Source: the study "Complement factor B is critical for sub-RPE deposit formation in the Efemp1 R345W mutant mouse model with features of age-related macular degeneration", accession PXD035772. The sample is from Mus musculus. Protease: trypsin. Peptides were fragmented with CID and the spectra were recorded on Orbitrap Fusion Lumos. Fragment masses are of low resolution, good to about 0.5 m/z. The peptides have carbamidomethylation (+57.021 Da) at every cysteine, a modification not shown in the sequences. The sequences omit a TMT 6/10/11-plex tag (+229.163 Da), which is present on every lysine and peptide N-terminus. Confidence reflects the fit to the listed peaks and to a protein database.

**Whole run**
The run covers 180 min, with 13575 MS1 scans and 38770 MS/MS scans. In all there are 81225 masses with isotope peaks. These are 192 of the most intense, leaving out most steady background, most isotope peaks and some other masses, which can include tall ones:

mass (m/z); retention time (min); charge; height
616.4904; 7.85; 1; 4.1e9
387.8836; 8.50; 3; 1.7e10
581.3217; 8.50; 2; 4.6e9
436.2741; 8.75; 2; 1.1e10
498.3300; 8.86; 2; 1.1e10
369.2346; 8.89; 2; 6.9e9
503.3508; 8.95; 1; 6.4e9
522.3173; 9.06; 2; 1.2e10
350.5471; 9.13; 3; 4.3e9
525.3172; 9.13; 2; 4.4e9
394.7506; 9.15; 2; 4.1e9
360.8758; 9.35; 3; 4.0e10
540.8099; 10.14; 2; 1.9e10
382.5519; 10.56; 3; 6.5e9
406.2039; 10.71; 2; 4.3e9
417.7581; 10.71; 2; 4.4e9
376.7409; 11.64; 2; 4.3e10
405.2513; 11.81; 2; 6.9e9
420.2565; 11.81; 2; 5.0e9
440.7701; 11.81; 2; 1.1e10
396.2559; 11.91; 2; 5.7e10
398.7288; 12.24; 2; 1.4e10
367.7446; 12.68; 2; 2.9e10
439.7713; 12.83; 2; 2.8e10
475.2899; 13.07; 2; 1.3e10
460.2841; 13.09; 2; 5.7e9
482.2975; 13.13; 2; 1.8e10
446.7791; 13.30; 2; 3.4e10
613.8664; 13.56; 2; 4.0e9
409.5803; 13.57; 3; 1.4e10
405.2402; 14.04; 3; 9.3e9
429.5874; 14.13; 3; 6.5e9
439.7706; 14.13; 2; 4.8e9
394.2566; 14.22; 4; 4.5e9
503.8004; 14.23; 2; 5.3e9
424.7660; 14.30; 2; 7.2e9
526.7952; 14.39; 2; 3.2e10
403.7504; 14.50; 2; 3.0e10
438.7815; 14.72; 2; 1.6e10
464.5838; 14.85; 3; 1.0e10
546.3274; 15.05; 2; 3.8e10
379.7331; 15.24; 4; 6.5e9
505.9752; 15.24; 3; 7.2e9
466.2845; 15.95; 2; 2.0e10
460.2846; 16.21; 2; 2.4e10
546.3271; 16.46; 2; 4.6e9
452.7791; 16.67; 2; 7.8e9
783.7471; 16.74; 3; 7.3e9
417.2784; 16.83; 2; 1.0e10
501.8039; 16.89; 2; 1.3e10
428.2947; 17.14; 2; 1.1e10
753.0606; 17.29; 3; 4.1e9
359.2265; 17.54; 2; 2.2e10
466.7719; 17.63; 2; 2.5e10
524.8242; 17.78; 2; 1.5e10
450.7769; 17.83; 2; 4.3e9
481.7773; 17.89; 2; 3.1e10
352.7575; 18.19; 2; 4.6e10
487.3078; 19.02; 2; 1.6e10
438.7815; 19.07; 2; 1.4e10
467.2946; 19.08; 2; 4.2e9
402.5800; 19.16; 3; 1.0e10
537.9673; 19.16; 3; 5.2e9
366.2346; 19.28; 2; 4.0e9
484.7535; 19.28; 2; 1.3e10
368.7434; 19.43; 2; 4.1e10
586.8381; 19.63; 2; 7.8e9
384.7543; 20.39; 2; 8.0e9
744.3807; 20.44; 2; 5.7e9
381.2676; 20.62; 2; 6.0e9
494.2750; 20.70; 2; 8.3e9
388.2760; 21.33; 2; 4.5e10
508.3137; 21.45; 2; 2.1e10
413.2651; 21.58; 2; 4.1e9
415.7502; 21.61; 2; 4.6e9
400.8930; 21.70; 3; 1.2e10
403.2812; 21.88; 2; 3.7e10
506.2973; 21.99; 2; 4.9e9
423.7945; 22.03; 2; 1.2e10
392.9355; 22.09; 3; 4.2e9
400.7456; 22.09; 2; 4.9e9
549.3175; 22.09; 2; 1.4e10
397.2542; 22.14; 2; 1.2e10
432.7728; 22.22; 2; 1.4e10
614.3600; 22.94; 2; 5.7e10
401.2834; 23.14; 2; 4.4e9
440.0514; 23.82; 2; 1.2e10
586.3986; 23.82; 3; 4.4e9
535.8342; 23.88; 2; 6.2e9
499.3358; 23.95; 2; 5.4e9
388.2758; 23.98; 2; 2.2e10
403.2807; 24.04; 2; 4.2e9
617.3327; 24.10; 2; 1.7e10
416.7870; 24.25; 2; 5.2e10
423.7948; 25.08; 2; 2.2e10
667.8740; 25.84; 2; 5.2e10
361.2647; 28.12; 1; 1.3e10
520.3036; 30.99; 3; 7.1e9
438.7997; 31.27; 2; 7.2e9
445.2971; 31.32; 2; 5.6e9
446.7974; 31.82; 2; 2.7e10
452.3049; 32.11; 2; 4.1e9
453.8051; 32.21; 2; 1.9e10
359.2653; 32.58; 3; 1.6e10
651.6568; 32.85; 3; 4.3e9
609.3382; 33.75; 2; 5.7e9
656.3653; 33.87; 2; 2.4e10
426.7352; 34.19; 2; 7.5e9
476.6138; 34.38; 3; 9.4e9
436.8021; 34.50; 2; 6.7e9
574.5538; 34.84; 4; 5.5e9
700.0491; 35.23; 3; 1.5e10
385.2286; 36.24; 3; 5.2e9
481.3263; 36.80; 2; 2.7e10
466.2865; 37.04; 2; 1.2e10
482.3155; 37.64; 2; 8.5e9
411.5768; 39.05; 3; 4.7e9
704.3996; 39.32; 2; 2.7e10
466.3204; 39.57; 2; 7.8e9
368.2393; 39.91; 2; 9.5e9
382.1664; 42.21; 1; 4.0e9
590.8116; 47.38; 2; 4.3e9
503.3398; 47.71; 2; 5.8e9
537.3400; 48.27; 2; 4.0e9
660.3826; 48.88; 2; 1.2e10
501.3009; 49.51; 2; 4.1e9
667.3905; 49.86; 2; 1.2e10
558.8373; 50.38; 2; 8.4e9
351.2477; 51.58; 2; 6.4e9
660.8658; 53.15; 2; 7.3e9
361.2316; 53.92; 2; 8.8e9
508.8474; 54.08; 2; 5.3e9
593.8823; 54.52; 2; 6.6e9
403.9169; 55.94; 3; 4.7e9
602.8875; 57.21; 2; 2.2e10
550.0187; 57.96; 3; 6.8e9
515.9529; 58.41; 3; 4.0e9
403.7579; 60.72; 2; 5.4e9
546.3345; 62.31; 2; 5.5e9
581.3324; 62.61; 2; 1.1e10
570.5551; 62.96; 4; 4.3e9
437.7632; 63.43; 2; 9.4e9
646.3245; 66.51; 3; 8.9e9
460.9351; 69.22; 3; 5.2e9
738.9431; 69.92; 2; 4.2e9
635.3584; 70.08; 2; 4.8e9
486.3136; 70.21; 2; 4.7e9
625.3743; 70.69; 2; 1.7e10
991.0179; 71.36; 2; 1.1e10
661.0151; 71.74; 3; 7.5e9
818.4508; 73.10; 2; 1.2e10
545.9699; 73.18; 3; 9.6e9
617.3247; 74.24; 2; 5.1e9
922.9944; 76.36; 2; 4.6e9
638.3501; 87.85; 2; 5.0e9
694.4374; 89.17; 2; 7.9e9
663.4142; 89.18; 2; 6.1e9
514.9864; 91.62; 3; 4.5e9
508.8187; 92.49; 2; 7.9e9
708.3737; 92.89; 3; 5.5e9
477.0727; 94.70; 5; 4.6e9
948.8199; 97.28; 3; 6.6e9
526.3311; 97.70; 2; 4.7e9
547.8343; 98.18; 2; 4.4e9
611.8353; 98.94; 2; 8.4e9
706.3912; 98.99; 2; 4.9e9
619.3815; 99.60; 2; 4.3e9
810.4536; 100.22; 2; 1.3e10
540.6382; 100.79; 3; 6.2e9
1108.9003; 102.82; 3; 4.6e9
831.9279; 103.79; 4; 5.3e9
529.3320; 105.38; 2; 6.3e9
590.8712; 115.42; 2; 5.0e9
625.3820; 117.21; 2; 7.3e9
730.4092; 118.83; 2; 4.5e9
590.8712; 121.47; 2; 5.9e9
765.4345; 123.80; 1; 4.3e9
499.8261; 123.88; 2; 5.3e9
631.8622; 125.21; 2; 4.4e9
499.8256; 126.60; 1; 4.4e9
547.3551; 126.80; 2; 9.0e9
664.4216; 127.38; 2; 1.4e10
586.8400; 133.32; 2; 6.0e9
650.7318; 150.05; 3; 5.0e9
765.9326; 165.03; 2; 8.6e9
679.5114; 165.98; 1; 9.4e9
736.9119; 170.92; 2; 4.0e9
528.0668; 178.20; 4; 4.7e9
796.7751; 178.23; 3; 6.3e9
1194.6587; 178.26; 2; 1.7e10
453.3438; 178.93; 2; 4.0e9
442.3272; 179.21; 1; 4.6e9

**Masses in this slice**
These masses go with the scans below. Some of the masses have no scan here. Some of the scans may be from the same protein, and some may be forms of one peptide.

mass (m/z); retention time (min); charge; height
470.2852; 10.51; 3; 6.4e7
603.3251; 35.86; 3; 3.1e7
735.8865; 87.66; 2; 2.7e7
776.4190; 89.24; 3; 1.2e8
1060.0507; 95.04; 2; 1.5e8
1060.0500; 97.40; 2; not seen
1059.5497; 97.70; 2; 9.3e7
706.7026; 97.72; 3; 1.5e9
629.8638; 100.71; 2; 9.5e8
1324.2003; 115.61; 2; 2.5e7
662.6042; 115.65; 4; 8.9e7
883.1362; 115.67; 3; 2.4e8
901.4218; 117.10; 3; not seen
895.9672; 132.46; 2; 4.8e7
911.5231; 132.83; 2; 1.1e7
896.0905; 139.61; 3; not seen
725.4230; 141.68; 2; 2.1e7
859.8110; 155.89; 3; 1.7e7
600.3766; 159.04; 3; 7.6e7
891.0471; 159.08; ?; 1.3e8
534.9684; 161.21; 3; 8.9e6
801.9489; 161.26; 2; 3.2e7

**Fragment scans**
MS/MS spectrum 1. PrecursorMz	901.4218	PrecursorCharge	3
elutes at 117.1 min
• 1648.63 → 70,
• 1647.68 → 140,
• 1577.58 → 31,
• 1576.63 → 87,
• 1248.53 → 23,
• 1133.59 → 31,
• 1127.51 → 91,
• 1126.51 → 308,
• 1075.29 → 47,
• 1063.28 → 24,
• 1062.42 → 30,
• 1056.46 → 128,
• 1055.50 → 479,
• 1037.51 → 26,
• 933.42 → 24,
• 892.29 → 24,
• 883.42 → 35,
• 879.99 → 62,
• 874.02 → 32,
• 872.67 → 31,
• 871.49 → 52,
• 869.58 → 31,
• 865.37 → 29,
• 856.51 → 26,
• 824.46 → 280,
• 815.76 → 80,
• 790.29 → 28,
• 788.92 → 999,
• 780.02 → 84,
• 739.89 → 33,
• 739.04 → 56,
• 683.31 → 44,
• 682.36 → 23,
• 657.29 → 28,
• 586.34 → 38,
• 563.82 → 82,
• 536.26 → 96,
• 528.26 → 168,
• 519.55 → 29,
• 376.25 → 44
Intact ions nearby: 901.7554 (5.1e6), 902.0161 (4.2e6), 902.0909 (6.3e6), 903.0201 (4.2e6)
Sequences that fit:
  CPVAM[Oxidation]EEADDNVAPSSTFCK | confident, 99%
From: Beta-arrestin-1 (Arrb1, Q8BWG8)
Annotation:
| m/z | ion |
|---|---|
| 376.25 | y1 |
| 528.26 | y7 2+ |
| 536.26 | y2 |
| 563.82 | y8 2+ |
| 586.34 | b3 |
| 657.29 | b4 |
| 682.36 | b10 2+ |
| 683.31 | y3 |
| 780.02 | b12-H2O 2+ |
| 788.92 | b12 2+ |
| 815.76 | b13-H2O 2+ or b13-NH3 2+ |
| 824.46 | b13 2+ |
| 871.49 | y5 |
| 872.67 | y5 13C |
| 933.42 | b6 |
| 1037.51 | y7-H2O |
| 1055.50 | y7 |
| 1056.46 | y7 13C |
| 1062.42 | b7 |
| 1063.28 | b7 13C |
| 1126.51 | y8 |
| 1127.51 | y8 13C |
| 1133.59 | b8 |
| 1248.53 | b9 |
| 1576.63 | b12 |
| 1577.58 | b12 13C |
| 1647.68 | b13 |
| 1648.63 | b13 13C |

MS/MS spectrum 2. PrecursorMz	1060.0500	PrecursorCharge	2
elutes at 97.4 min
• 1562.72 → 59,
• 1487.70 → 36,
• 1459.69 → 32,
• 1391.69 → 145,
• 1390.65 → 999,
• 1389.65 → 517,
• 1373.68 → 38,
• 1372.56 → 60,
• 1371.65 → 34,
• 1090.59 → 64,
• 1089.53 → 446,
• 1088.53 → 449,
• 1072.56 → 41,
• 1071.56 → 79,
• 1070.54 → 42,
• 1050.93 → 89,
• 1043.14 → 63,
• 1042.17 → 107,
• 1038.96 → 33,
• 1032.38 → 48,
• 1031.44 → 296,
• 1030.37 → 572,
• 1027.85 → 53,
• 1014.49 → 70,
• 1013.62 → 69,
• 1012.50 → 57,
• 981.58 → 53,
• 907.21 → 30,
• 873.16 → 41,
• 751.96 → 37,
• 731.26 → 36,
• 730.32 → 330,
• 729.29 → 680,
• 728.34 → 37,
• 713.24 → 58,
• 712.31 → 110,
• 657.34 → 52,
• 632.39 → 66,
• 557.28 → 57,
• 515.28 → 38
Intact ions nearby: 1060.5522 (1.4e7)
Sequences that fit:
  GNRGDSVDQCALIQSIR as its M+1 isotope | unlikely, 35%
  GNRGDSVDQCALIQ[Deamidated]SIR | unlikely, 35%
  GN[Deamidated]RGDSVDQCALIQSIR | unlikely, 15%
From: Collagen alpha-3(VI) chain (Col6a3, E9PWQ3)
Annotation, taking the likeliest candidate:
| m/z | ion |
|---|---|
| 557.28 | b3 |
| 712.31 | b5-NH3 |
| 713.24 | b5-NH3 13C |
| 729.29 | b5 |
| 730.32 | b5 13C |
| 1012.50 | b8-H2O |
| 1030.37 | b8 |
| 1031.44 | b8 13C |
| 1070.54 | y9-H2O |
| 1071.56 | y9-NH3 |
| 1072.56 | y9-NH3 13C |
| 1088.53 | y9 |
| 1389.65 | y12 |
| 1487.70 | y13-NH3 |

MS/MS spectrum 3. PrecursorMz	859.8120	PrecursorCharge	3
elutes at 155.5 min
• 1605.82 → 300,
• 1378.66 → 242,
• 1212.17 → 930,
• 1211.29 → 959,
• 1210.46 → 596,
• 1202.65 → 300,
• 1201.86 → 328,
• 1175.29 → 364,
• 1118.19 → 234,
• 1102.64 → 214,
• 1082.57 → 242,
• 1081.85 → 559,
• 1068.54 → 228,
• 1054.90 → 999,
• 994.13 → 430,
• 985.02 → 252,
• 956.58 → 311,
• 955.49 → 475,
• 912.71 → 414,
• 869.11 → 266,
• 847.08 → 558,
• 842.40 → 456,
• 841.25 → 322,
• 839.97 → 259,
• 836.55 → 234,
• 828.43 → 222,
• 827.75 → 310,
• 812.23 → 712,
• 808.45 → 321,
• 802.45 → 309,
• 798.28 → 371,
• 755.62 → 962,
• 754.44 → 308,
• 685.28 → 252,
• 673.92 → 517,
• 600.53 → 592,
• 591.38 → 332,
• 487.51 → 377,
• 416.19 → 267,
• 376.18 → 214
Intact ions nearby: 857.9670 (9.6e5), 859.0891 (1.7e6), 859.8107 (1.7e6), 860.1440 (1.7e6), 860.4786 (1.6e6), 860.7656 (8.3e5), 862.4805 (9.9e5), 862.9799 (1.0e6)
Sequences that fit:
  ADTVKPEFYLNSYTNK | confident, 99%
From: Collagen alpha-3(VI) chain (Col6a3, E9PWQ3)
Annotation:
| m/z | ion |
|---|---|
| 376.18 | y1 |
| 416.19 | b2 |
| 487.51 | b5 2+ |
| 591.38 | y3 |
| 600.53 | b7 2+ |
| 673.92 | b8 2+ |
| 754.44 | y4 |
| 755.62 | b9 2+ |
| 812.23 | b10 2+ |
| 841.25 | y5 |
| 869.11 | b11 2+ |
| 912.71 | b12 2+ |
| 955.49 | y6 |
| 956.58 | y6 13C |
| 985.02 | b13-H2O 2+ |
| 994.13 | b13 2+ |
| 1068.54 | y7 |
| 1081.85 | y14 2+ |
| 1378.66 | y9 |

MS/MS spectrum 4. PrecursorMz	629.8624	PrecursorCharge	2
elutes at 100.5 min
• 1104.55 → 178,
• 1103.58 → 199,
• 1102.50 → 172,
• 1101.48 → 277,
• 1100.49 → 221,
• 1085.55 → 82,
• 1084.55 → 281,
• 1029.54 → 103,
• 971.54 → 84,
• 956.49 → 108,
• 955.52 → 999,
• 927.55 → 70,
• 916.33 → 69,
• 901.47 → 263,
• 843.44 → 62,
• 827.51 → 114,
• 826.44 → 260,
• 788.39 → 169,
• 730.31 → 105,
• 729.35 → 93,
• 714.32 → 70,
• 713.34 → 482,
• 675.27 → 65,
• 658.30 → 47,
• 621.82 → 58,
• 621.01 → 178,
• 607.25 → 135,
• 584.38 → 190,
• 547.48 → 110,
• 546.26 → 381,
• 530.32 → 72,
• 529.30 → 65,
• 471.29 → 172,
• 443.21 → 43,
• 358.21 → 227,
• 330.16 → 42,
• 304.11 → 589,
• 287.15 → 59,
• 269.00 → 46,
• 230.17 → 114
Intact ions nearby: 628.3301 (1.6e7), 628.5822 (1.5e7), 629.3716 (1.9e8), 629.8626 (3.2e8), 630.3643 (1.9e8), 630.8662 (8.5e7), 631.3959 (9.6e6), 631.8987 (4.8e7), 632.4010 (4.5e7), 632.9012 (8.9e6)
Sequences that fit:
  QILELEER | probable, 90%
From: Alpha-internexin (Ina, P46660)
Annotation:
| m/z | ion |
|---|---|
| 287.15 | y2-NH3 |
| 304.11 | y2 |
| 330.16 | a1 |
| 358.21 | b1 |
| 443.21 | a2 |
| 471.29 | b2 |
| 529.30 | y4-NH3 |
| 546.26 | y4 |
| 584.38 | b3 |
| 621.01 | prec-H2O 2+ |
| 658.30 | y5-NH3 |
| 675.27 | y5 |
| 713.34 | b4 |
| 714.32 | b4 13C |
| 788.39 | y6 |
| 826.44 | b5 |
| 827.51 | b5 13C |
| 901.47 | y7 |
| 927.55 | a6 |
| 955.52 | b6 |
| 956.49 | b6 13C |
| 1084.55 | b7 |
| 1085.55 | b7 13C |

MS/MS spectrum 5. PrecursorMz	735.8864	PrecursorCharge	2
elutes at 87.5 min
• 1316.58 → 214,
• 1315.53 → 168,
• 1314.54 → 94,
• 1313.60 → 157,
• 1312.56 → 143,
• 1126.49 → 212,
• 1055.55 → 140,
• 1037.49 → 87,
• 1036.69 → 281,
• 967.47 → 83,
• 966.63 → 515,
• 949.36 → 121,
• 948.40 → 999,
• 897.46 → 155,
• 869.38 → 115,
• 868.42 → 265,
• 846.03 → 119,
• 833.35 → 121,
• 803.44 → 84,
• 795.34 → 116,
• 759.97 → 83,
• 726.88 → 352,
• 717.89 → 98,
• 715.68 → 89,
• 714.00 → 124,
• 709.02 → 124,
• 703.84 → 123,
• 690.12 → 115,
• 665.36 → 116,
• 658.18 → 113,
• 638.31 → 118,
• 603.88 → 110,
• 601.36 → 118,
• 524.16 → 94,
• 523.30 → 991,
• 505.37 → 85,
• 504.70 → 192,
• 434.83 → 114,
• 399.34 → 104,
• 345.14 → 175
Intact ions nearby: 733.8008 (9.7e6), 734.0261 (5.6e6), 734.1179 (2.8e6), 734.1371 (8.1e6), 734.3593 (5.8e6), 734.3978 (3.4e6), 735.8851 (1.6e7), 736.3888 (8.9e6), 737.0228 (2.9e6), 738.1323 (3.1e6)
Sequences that fit:
  DAGTCVDFK | confident, 99%
From: Collagen alpha-3(VI) chain (Col6a3, E9PWQ3)
Annotation:
| m/z | ion |
|---|---|
| 345.14 | b1 |
| 505.37 | y2-H2O |
| 523.30 | y2 |
| 524.16 | y2 13C |
| 638.31 | y3 |
| 726.88 | prec-H2O 2+ |
| 833.35 | b6 |
| 897.46 | y5 |
| 948.40 | b7 |
| 949.36 | b7 13C |
| 1055.55 | y7 |
| 1126.49 | y8 |

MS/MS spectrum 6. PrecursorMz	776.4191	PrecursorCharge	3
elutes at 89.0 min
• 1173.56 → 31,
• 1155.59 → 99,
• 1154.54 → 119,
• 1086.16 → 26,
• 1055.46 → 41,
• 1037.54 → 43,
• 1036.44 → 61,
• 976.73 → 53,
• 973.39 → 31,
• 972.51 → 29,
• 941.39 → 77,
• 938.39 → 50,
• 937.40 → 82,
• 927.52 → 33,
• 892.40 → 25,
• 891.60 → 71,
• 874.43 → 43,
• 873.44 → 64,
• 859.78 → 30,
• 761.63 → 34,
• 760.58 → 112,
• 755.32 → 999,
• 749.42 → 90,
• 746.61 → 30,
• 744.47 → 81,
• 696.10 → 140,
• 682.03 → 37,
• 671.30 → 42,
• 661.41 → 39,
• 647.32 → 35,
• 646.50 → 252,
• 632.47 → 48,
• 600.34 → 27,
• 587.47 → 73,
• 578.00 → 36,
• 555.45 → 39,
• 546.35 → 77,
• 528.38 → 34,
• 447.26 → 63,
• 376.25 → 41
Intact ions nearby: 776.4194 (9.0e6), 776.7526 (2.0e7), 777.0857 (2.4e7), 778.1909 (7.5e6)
Sequences that fit:
  EQLAQQQVHVEM[Oxidation]DVAK | confident, 99%
From: Glial fibrillary acidic protein (Gfap, P03995)
Annotation:
| m/z | ion |
|---|---|
| 376.25 | y1 |
| 447.26 | y2 |
| 546.35 | y3 |
| 587.47 | y8 2+ |
| 600.34 | b3 |
| 646.50 | b9 2+ |
| 661.41 | y4 |
| 671.30 | b4 |
| 696.10 | b10 2+ |
| 760.58 | b11 2+ |
| 891.60 | b13 2+ |
| 927.52 | b6 |
| 937.40 | y6 |
| 938.39 | y6 13C |
| 1036.44 | y7 |
| 1055.46 | b7 |
| 1154.54 | b8 |
| 1155.59 | b8 13C |
| 1173.56 | y8 |

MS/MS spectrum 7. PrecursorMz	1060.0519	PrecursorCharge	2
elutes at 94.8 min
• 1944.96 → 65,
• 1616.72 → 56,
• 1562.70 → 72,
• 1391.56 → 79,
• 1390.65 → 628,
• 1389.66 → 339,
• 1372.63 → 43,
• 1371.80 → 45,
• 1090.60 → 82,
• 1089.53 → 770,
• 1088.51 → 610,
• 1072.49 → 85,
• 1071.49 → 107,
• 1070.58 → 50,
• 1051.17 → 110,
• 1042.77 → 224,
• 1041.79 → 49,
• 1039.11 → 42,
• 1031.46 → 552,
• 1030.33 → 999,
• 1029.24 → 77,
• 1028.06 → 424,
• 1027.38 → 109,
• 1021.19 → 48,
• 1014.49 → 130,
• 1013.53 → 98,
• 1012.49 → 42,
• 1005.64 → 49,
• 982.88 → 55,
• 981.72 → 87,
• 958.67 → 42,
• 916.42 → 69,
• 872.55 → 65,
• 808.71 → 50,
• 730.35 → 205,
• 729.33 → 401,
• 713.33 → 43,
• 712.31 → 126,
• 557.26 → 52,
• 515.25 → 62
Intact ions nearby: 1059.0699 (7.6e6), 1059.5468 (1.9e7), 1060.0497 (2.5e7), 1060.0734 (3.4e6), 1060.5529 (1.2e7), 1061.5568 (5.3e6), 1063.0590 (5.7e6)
Sequences that fit:
  GN[Deamidated]RGDSVDQCALIQSIR | likely, 65%
  GNRGDSVDQCALIQSIR as its M+1 isotope | unlikely, 15%
  GNRGDSVDQCALIQ[Deamidated]SIR | unlikely, 10%
From: Collagen alpha-3(VI) chain (Col6a3, E9PWQ3)
Annotation, taking the likeliest candidate:
| m/z | ion |
|---|---|
| 712.31 | b5-H2O |
| 729.33 | y6 |
| 730.35 | b5 |
| 916.42 | b7 |
| 1013.53 | b8-H2O |
| 1014.49 | b8-NH3 |
| 1051.17 | prec-H2O 2+ |
| 1070.58 | y9-H2O |
| 1071.49 | y9-NH3 |
| 1072.49 | y9-NH3 13C |
| 1088.51 | y9 |
| 1371.80 | y12-H2O |
| 1389.66 | y12 |
| 1390.65 | b11 |
| 1391.56 | b11 13C |
| 1616.72 | b13 |
| 1944.96 | b16 |

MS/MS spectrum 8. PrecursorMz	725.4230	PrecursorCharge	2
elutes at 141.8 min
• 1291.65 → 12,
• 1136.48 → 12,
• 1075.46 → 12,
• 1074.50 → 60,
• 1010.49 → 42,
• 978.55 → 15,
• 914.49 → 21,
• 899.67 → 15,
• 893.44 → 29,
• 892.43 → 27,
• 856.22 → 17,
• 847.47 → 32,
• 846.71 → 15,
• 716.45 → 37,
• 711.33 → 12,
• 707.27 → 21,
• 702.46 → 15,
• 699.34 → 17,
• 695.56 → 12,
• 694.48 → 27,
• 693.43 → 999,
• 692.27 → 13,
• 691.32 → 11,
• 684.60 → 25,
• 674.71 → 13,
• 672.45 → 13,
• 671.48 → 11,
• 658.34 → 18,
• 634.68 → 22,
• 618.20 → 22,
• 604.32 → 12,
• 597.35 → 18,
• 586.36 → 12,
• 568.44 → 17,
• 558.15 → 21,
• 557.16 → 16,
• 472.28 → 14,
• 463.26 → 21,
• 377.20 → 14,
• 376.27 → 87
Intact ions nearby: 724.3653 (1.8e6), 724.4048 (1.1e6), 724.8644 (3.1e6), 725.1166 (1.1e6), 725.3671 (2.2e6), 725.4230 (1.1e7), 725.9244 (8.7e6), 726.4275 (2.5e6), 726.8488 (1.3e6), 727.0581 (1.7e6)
Sequences that fit:
  LENLM[Oxidation]LDK | probable, 90%
From: RAC-alpha serine/threonine-protein kinase (Akt1, P31750) (or a close relative)
Annotation:
| m/z | ion |
|---|---|
| 376.27 | y1 |
| 377.20 | y1 13C |
| 558.15 | a3 |
| 716.45 | prec-H2O 2+ |
| 847.47 | y5-NH3 |
| 1074.50 | b7 |
| 1075.46 | b7 13C |

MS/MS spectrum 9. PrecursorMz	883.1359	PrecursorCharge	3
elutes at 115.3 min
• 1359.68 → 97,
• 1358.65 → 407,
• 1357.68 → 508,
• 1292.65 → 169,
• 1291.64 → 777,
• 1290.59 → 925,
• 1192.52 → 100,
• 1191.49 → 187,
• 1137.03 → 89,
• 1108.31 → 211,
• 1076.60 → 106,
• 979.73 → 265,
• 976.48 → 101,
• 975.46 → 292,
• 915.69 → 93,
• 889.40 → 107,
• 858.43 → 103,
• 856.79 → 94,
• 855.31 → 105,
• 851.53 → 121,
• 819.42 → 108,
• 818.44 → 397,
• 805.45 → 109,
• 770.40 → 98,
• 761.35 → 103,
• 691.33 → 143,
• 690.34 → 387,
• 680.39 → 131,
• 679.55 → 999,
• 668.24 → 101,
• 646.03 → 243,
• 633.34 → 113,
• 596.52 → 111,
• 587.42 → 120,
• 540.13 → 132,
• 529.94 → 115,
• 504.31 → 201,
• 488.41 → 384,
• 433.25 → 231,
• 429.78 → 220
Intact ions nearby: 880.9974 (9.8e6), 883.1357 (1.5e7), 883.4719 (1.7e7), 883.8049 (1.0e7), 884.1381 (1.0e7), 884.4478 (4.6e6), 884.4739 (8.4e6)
Sequences that fit:
  SGASTATAVTDVPSGNLAGAGEAGK | confident, 99%
From: Coronin-1B (Coro1b, Q9WUM3)
Annotation:
| m/z | ion |
|---|---|
| 433.25 | y2 |
| 488.41 | b9 2+ |
| 504.31 | y3 |
| 587.42 | y11 2+ |
| 633.34 | y4 or b5 |
| 646.03 | b12 2+ |
| 679.55 | y13 2+ |
| 690.34 | y5 |
| 691.33 | y5 13C |
| 761.35 | y6 |
| 805.45 | b7 |
| 818.44 | y7 |
| 819.42 | y7 13C |
| 858.43 | b8-H2O |
| 889.40 | y8 |
| 915.69 | b18 2+ |
| 975.46 | b9 |
| 976.48 | b9 13C |
| 979.73 | b20 2+ |
| 1076.60 | b10 |
| 1108.31 | b23 2+ |
| 1191.49 | b11 |
| 1192.52 | b11 13C |
| 1290.59 | b12 |
| 1291.64 | b12 13C |
| 1357.68 | y13 |
| 1358.65 | y13 13C |

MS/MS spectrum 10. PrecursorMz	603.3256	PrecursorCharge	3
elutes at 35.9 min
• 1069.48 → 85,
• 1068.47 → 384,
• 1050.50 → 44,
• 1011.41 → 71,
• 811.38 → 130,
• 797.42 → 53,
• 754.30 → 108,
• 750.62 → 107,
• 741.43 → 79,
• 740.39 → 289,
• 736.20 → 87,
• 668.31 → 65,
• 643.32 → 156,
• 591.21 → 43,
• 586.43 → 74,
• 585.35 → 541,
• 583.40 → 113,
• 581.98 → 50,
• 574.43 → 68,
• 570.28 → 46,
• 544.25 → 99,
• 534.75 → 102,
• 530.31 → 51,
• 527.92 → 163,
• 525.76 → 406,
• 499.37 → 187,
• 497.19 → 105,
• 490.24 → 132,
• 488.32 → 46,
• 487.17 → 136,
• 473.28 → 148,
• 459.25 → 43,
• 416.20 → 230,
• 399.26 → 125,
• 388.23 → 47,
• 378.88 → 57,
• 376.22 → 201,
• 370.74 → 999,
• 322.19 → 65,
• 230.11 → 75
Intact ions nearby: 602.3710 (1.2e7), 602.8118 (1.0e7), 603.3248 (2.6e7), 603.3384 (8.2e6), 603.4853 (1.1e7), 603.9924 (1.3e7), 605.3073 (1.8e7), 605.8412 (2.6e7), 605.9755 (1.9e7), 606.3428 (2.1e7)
Sequences that fit:
  GTPGEPGADGPP[Oxidation]GPK | probable, 90%
From: Collagen alpha-3(VI) chain (Col6a3, E9PWQ3)
Annotation:
| m/z | ion |
|---|---|
| 322.19 | y4 2+ |
| 370.74 | y5 2+ |
| 376.22 | y1 |
| 388.23 | b2 |
| 399.26 | y6 2+ |
| 473.28 | y2 |
| 497.19 | b9-H2O 2+ |
| 525.76 | b10-H2O 2+ |
| 530.31 | y3 |
| 534.75 | b10 2+ |
| 574.43 | b11-H2O 2+ |
| 583.40 | b11 2+ |
| 643.32 | y4 |
| 668.31 | b13 2+ |
| 740.39 | y5 |
| 741.43 | y5 13C |
| 797.42 | y6 |
| 1011.41 | b9 |
| 1050.50 | b10-H2O |
| 1068.47 | b10 |
| 1069.48 | b10 13C |

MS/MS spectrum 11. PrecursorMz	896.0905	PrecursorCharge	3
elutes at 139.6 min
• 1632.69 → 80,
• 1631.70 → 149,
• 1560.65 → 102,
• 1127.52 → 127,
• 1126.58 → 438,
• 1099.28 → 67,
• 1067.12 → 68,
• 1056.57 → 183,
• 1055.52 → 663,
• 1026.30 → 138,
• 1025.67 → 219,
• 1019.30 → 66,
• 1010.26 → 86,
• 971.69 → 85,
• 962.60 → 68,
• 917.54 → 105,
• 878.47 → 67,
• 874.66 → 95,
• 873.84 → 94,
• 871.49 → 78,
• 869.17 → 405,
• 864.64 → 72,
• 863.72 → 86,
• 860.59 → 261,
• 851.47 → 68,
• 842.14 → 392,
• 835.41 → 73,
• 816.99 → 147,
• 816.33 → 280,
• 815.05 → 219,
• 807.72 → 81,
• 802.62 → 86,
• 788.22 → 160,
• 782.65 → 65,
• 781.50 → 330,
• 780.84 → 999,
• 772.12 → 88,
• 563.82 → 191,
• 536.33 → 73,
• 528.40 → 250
Compared with scan 1, this peptide measures about 15.99 Da lighter. The peaks in common include that scan's y2, y5, y7, y7 2+, y8 and y8 2+. Moved by the same mass, divided by the ion's charge: scan 1's b6 to 917.54, b12 to 1560.65, b12 2+ to 780.84, b13 to 1631.70, b13 2+ to 816.33.
Sequences that fit:
  CPVAMEEADDNVAPSSTFCK | probable, 90%
From: Beta-arrestin-1 (Arrb1, Q8BWG8)
Annotation:
| m/z | ion |
|---|---|
| 528.40 | y7 2+ |
| 536.33 | y2 |
| 563.82 | y8 2+ |
| 772.12 | b12-H2O 2+ |
| 780.84 | b12 2+ |
| 816.33 | b13 2+ |
| 871.49 | y5 |
| 917.54 | b6 |
| 1055.52 | y7 |
| 1056.57 | y7 13C |
| 1067.12 | b18-H2O 2+ |
| 1126.58 | y8 |
| 1127.52 | y8 13C |
| 1560.65 | b12 |
| 1631.70 | b13 |
| 1632.69 | b13 13C |

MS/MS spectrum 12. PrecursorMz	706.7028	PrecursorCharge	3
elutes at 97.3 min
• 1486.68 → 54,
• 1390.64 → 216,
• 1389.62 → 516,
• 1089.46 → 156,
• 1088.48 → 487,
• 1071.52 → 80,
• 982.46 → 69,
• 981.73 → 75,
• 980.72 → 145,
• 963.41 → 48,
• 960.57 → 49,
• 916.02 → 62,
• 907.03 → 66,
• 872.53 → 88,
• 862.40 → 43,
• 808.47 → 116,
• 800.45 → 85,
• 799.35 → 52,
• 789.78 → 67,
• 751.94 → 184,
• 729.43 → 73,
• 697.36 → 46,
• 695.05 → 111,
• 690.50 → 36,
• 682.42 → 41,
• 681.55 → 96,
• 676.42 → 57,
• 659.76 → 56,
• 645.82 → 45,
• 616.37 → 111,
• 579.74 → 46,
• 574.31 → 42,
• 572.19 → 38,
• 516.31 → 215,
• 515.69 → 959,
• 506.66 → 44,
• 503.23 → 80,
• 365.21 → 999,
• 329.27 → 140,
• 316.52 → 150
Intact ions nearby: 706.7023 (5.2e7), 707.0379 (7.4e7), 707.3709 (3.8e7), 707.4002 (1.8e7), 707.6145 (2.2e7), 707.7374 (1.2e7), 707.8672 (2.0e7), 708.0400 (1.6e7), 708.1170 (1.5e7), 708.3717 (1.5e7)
Sequences that fit:
  GNRGDSVDQCALIQSIR | confident, 99%
From: Collagen alpha-3(VI) chain (Col6a3, E9PWQ3)
Annotation:
| m/z | ion |
|---|---|
| 365.21 | b5 2+ or y6 2+ |
| 503.23 | y4 |
| 506.66 | b8-H2O 2+ |
| 515.69 | b8 2+ |
| 579.74 | b9 2+ |
| 616.37 | y5 |
| 659.76 | b10 2+ |
| 695.05 | b11 2+ or y12 2+ |
| 751.94 | b12 2+ |
| 800.45 | y7 |
| 808.47 | b13 2+ |
| 872.53 | b14 2+ |
| 907.03 | b15-H2O 2+ |
| 916.02 | b15 2+ |
| 960.57 | y8 |
| 963.41 | b16-H2O 2+ |
| 1071.52 | y9-NH3 |
| 1088.48 | y9 |
| 1089.46 | y9 13C |
| 1389.62 | b11 or y12 |
| 1486.68 | y13-H2O |

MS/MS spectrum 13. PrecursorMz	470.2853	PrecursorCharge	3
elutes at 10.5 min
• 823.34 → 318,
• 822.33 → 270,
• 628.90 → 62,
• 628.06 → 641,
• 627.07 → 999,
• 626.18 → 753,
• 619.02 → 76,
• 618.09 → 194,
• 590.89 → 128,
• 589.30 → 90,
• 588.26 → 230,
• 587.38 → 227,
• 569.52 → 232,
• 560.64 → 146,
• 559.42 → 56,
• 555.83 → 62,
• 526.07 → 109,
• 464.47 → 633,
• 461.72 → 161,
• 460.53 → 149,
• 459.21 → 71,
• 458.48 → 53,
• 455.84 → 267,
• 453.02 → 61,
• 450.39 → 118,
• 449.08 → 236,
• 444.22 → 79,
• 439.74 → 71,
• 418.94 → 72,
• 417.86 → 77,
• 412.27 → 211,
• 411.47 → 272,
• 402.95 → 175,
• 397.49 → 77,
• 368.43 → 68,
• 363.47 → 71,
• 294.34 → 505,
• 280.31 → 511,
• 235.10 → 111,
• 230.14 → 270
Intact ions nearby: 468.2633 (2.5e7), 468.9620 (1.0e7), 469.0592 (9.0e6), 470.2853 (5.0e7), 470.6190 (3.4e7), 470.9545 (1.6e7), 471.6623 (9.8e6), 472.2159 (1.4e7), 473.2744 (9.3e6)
Sequences that fit:
  KPHTQSPR | confident, 99%
From: Pre-B-cell leukemia transcription factor-interacting protein 1 (Pbxip1, Q3TVI8)
Annotation:
| m/z | ion |
|---|---|
| 235.10 | y4-H2O 2+ |
| 294.34 | b1 2+ or y5 2+ |
| 363.47 | y6 2+ |
| 411.47 | b3 2+ or y7 2+ |
| 461.72 | b4 2+ |
| 464.47 | prec-H2O 3+ |
| 526.07 | b5 2+ |
| 559.42 | a1 |
| 569.52 | b6 2+ |
| 587.38 | b1 |
| 588.26 | y5 |
| 589.30 | y5 13C |
| 618.09 | b7 2+ |
| 822.33 | y7 |

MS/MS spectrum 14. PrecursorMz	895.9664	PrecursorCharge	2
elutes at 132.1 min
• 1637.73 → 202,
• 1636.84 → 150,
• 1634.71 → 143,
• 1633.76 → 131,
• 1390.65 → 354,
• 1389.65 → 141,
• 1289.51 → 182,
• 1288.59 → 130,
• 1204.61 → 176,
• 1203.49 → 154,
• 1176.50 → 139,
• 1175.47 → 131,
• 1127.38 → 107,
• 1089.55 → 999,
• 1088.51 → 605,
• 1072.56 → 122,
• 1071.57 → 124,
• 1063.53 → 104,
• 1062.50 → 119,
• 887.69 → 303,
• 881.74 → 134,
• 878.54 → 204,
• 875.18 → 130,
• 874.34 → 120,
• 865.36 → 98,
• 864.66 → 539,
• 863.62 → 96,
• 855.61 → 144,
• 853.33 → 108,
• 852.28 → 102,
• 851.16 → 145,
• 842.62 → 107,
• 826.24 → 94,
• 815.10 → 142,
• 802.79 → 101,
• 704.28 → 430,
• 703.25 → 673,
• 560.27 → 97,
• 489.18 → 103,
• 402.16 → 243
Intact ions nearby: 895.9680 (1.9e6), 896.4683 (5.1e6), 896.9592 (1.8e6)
Sequences that fit:
  GDSVDQCALIQSIR | confident, 99%
From: Collagen alpha-3(VI) chain (Col6a3, E9PWQ3)
Annotation:
| m/z | ion |
|---|---|
| 402.16 | b2 |
| 489.18 | b3 |
| 560.27 | a4 |
| 703.25 | b5 |
| 887.69 | prec-NH3 2+ |
| 1062.50 | b8 |
| 1071.57 | y9-NH3 |
| 1088.51 | y9 |
| 1175.47 | b9 |
| 1203.49 | y10 |
| 1288.59 | b10 |
| 1389.65 | y12 |

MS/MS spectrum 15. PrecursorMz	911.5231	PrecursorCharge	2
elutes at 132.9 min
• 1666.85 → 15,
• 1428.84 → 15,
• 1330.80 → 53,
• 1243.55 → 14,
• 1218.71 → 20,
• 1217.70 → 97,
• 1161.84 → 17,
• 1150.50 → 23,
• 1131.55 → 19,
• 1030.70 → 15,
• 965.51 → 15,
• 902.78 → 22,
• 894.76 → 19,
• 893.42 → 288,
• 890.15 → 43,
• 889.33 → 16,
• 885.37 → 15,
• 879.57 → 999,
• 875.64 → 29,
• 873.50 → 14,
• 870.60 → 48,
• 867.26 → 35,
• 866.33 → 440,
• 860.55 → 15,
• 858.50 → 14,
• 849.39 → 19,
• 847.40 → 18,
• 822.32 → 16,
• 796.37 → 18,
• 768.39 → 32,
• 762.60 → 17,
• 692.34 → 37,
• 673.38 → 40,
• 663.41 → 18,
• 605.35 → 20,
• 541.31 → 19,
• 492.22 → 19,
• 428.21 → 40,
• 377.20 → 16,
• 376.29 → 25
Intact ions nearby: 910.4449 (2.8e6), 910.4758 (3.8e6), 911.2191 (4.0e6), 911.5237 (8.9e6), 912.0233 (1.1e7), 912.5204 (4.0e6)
Sequences that fit:
  M[Oxidation]DLPSATVVSTVK | probable, 90%
From: Keratin, type II cytoskeletal 80 (Krt80, Q0VBK2) (or a close relative)
Annotation:
| m/z | ion |
|---|---|
| 376.29 | y1 |
| 492.22 | b2 |
| 605.35 | b3 |
| 663.41 | y4 |
| 902.78 | prec-H2O 2+ |
| 1217.70 | y10 |
| 1218.71 | y10 13C |
| 1330.80 | y11 |

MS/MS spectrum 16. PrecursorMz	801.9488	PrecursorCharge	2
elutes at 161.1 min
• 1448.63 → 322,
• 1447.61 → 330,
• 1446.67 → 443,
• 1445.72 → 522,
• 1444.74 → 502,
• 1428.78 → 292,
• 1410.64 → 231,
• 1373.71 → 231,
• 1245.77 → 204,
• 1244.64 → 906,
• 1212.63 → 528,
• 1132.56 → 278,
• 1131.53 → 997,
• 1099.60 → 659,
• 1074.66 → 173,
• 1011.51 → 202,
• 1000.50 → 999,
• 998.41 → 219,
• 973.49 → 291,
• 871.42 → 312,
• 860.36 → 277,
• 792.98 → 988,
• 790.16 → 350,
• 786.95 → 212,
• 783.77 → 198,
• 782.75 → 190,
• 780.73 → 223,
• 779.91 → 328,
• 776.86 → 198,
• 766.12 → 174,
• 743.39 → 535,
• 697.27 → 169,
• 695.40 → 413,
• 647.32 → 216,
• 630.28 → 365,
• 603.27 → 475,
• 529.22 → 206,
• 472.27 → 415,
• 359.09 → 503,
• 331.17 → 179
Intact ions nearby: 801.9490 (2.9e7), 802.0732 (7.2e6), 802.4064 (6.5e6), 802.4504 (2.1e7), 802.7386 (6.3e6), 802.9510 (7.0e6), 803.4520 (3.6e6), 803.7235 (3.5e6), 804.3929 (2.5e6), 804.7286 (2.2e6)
Sequences that fit:
  ELGTIQQ[Deamidated]VISER | confident, 98%
From: Collagen alpha-3(VI) chain (Col6a3, E9PWQ3)
Annotation:
| m/z | ion |
|---|---|
| 331.17 | a1 |
| 359.09 | b1 |
| 472.27 | b2 |
| 529.22 | b3 |
| 603.27 | y5 |
| 630.28 | b4 |
| 743.39 | b5 |
| 792.98 | prec-H2O 2+ |
| 860.36 | y7 |
| 871.42 | b6 |
| 973.49 | y8 |
| 1000.50 | b7 |
| 1074.66 | y9 |
| 1099.60 | b8 |
| 1131.53 | y10 |
| 1132.56 | y10 13C |
| 1212.63 | b9 |
| 1244.64 | y11 |
| 1245.77 | y11 13C |
| 1410.64 | b11-H2O |
| 1428.78 | b11 |

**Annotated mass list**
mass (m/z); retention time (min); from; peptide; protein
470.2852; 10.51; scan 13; KPHTQSPR; Pbxip1
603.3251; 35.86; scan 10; GTPGEPGADGPP[Oxidation]GPK; Col6a3
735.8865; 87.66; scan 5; DAGTCVDFK; Col6a3
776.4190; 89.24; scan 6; EQLAQQQVHVEM[Oxidation]DVAK; Gfap
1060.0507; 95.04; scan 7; GN[Deamidated]RGDSVDQCALIQSIR (uncertain); Col6a3
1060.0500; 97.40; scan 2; GNRGDSVDQCALIQSIR as its M+1 isotope (uncertain); Col6a3
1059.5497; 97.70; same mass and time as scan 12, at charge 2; GNRGDSVDQCALIQSIR; Col6a3
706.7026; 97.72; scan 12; GNRGDSVDQCALIQSIR; Col6a3
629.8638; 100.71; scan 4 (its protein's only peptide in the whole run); QILELEER; Ina (rests on one peptide)
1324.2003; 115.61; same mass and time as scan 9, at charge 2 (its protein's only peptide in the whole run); SGASTATAVTDVPSGNLAGAGEAGK; Coro1b (rests on one peptide)
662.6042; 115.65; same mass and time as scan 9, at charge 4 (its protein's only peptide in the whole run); SGASTATAVTDVPSGNLAGAGEAGK; Coro1b (rests on one peptide)
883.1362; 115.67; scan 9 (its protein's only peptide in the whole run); SGASTATAVTDVPSGNLAGAGEAGK; Coro1b (rests on one peptide)
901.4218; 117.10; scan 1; CPVAM[Oxidation]EEADDNVAPSSTFCK; Arrb1
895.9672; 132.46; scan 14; GDSVDQCALIQSIR; Col6a3
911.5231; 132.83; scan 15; M[Oxidation]DLPSATVVSTVK; Krt80 (or a close relative)
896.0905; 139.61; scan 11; CPVAMEEADDNVAPSSTFCK; Arrb1
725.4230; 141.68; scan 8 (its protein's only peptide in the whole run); LENLM[Oxidation]LDK; Akt1 (or a close relative) (rests on one peptide)
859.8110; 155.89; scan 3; ADTVKPEFYLNSYTNK; Col6a3
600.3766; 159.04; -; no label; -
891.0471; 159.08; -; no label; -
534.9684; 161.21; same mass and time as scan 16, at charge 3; ELGTIQQ[Deamidated]VISER; Col6a3
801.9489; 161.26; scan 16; ELGTIQQ[Deamidated]VISER; Col6a3

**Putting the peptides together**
- Scans 2, 3, 5, 7, 10, 12, 14 and 16: 6 peptides of Collagen alpha-3(VI) chain (Col6a3, E9PWQ3). These scans cover residues 489-504, 1190-1201, 2320-2334, 2365-2381 and 3233-3241 of its 3284 residues.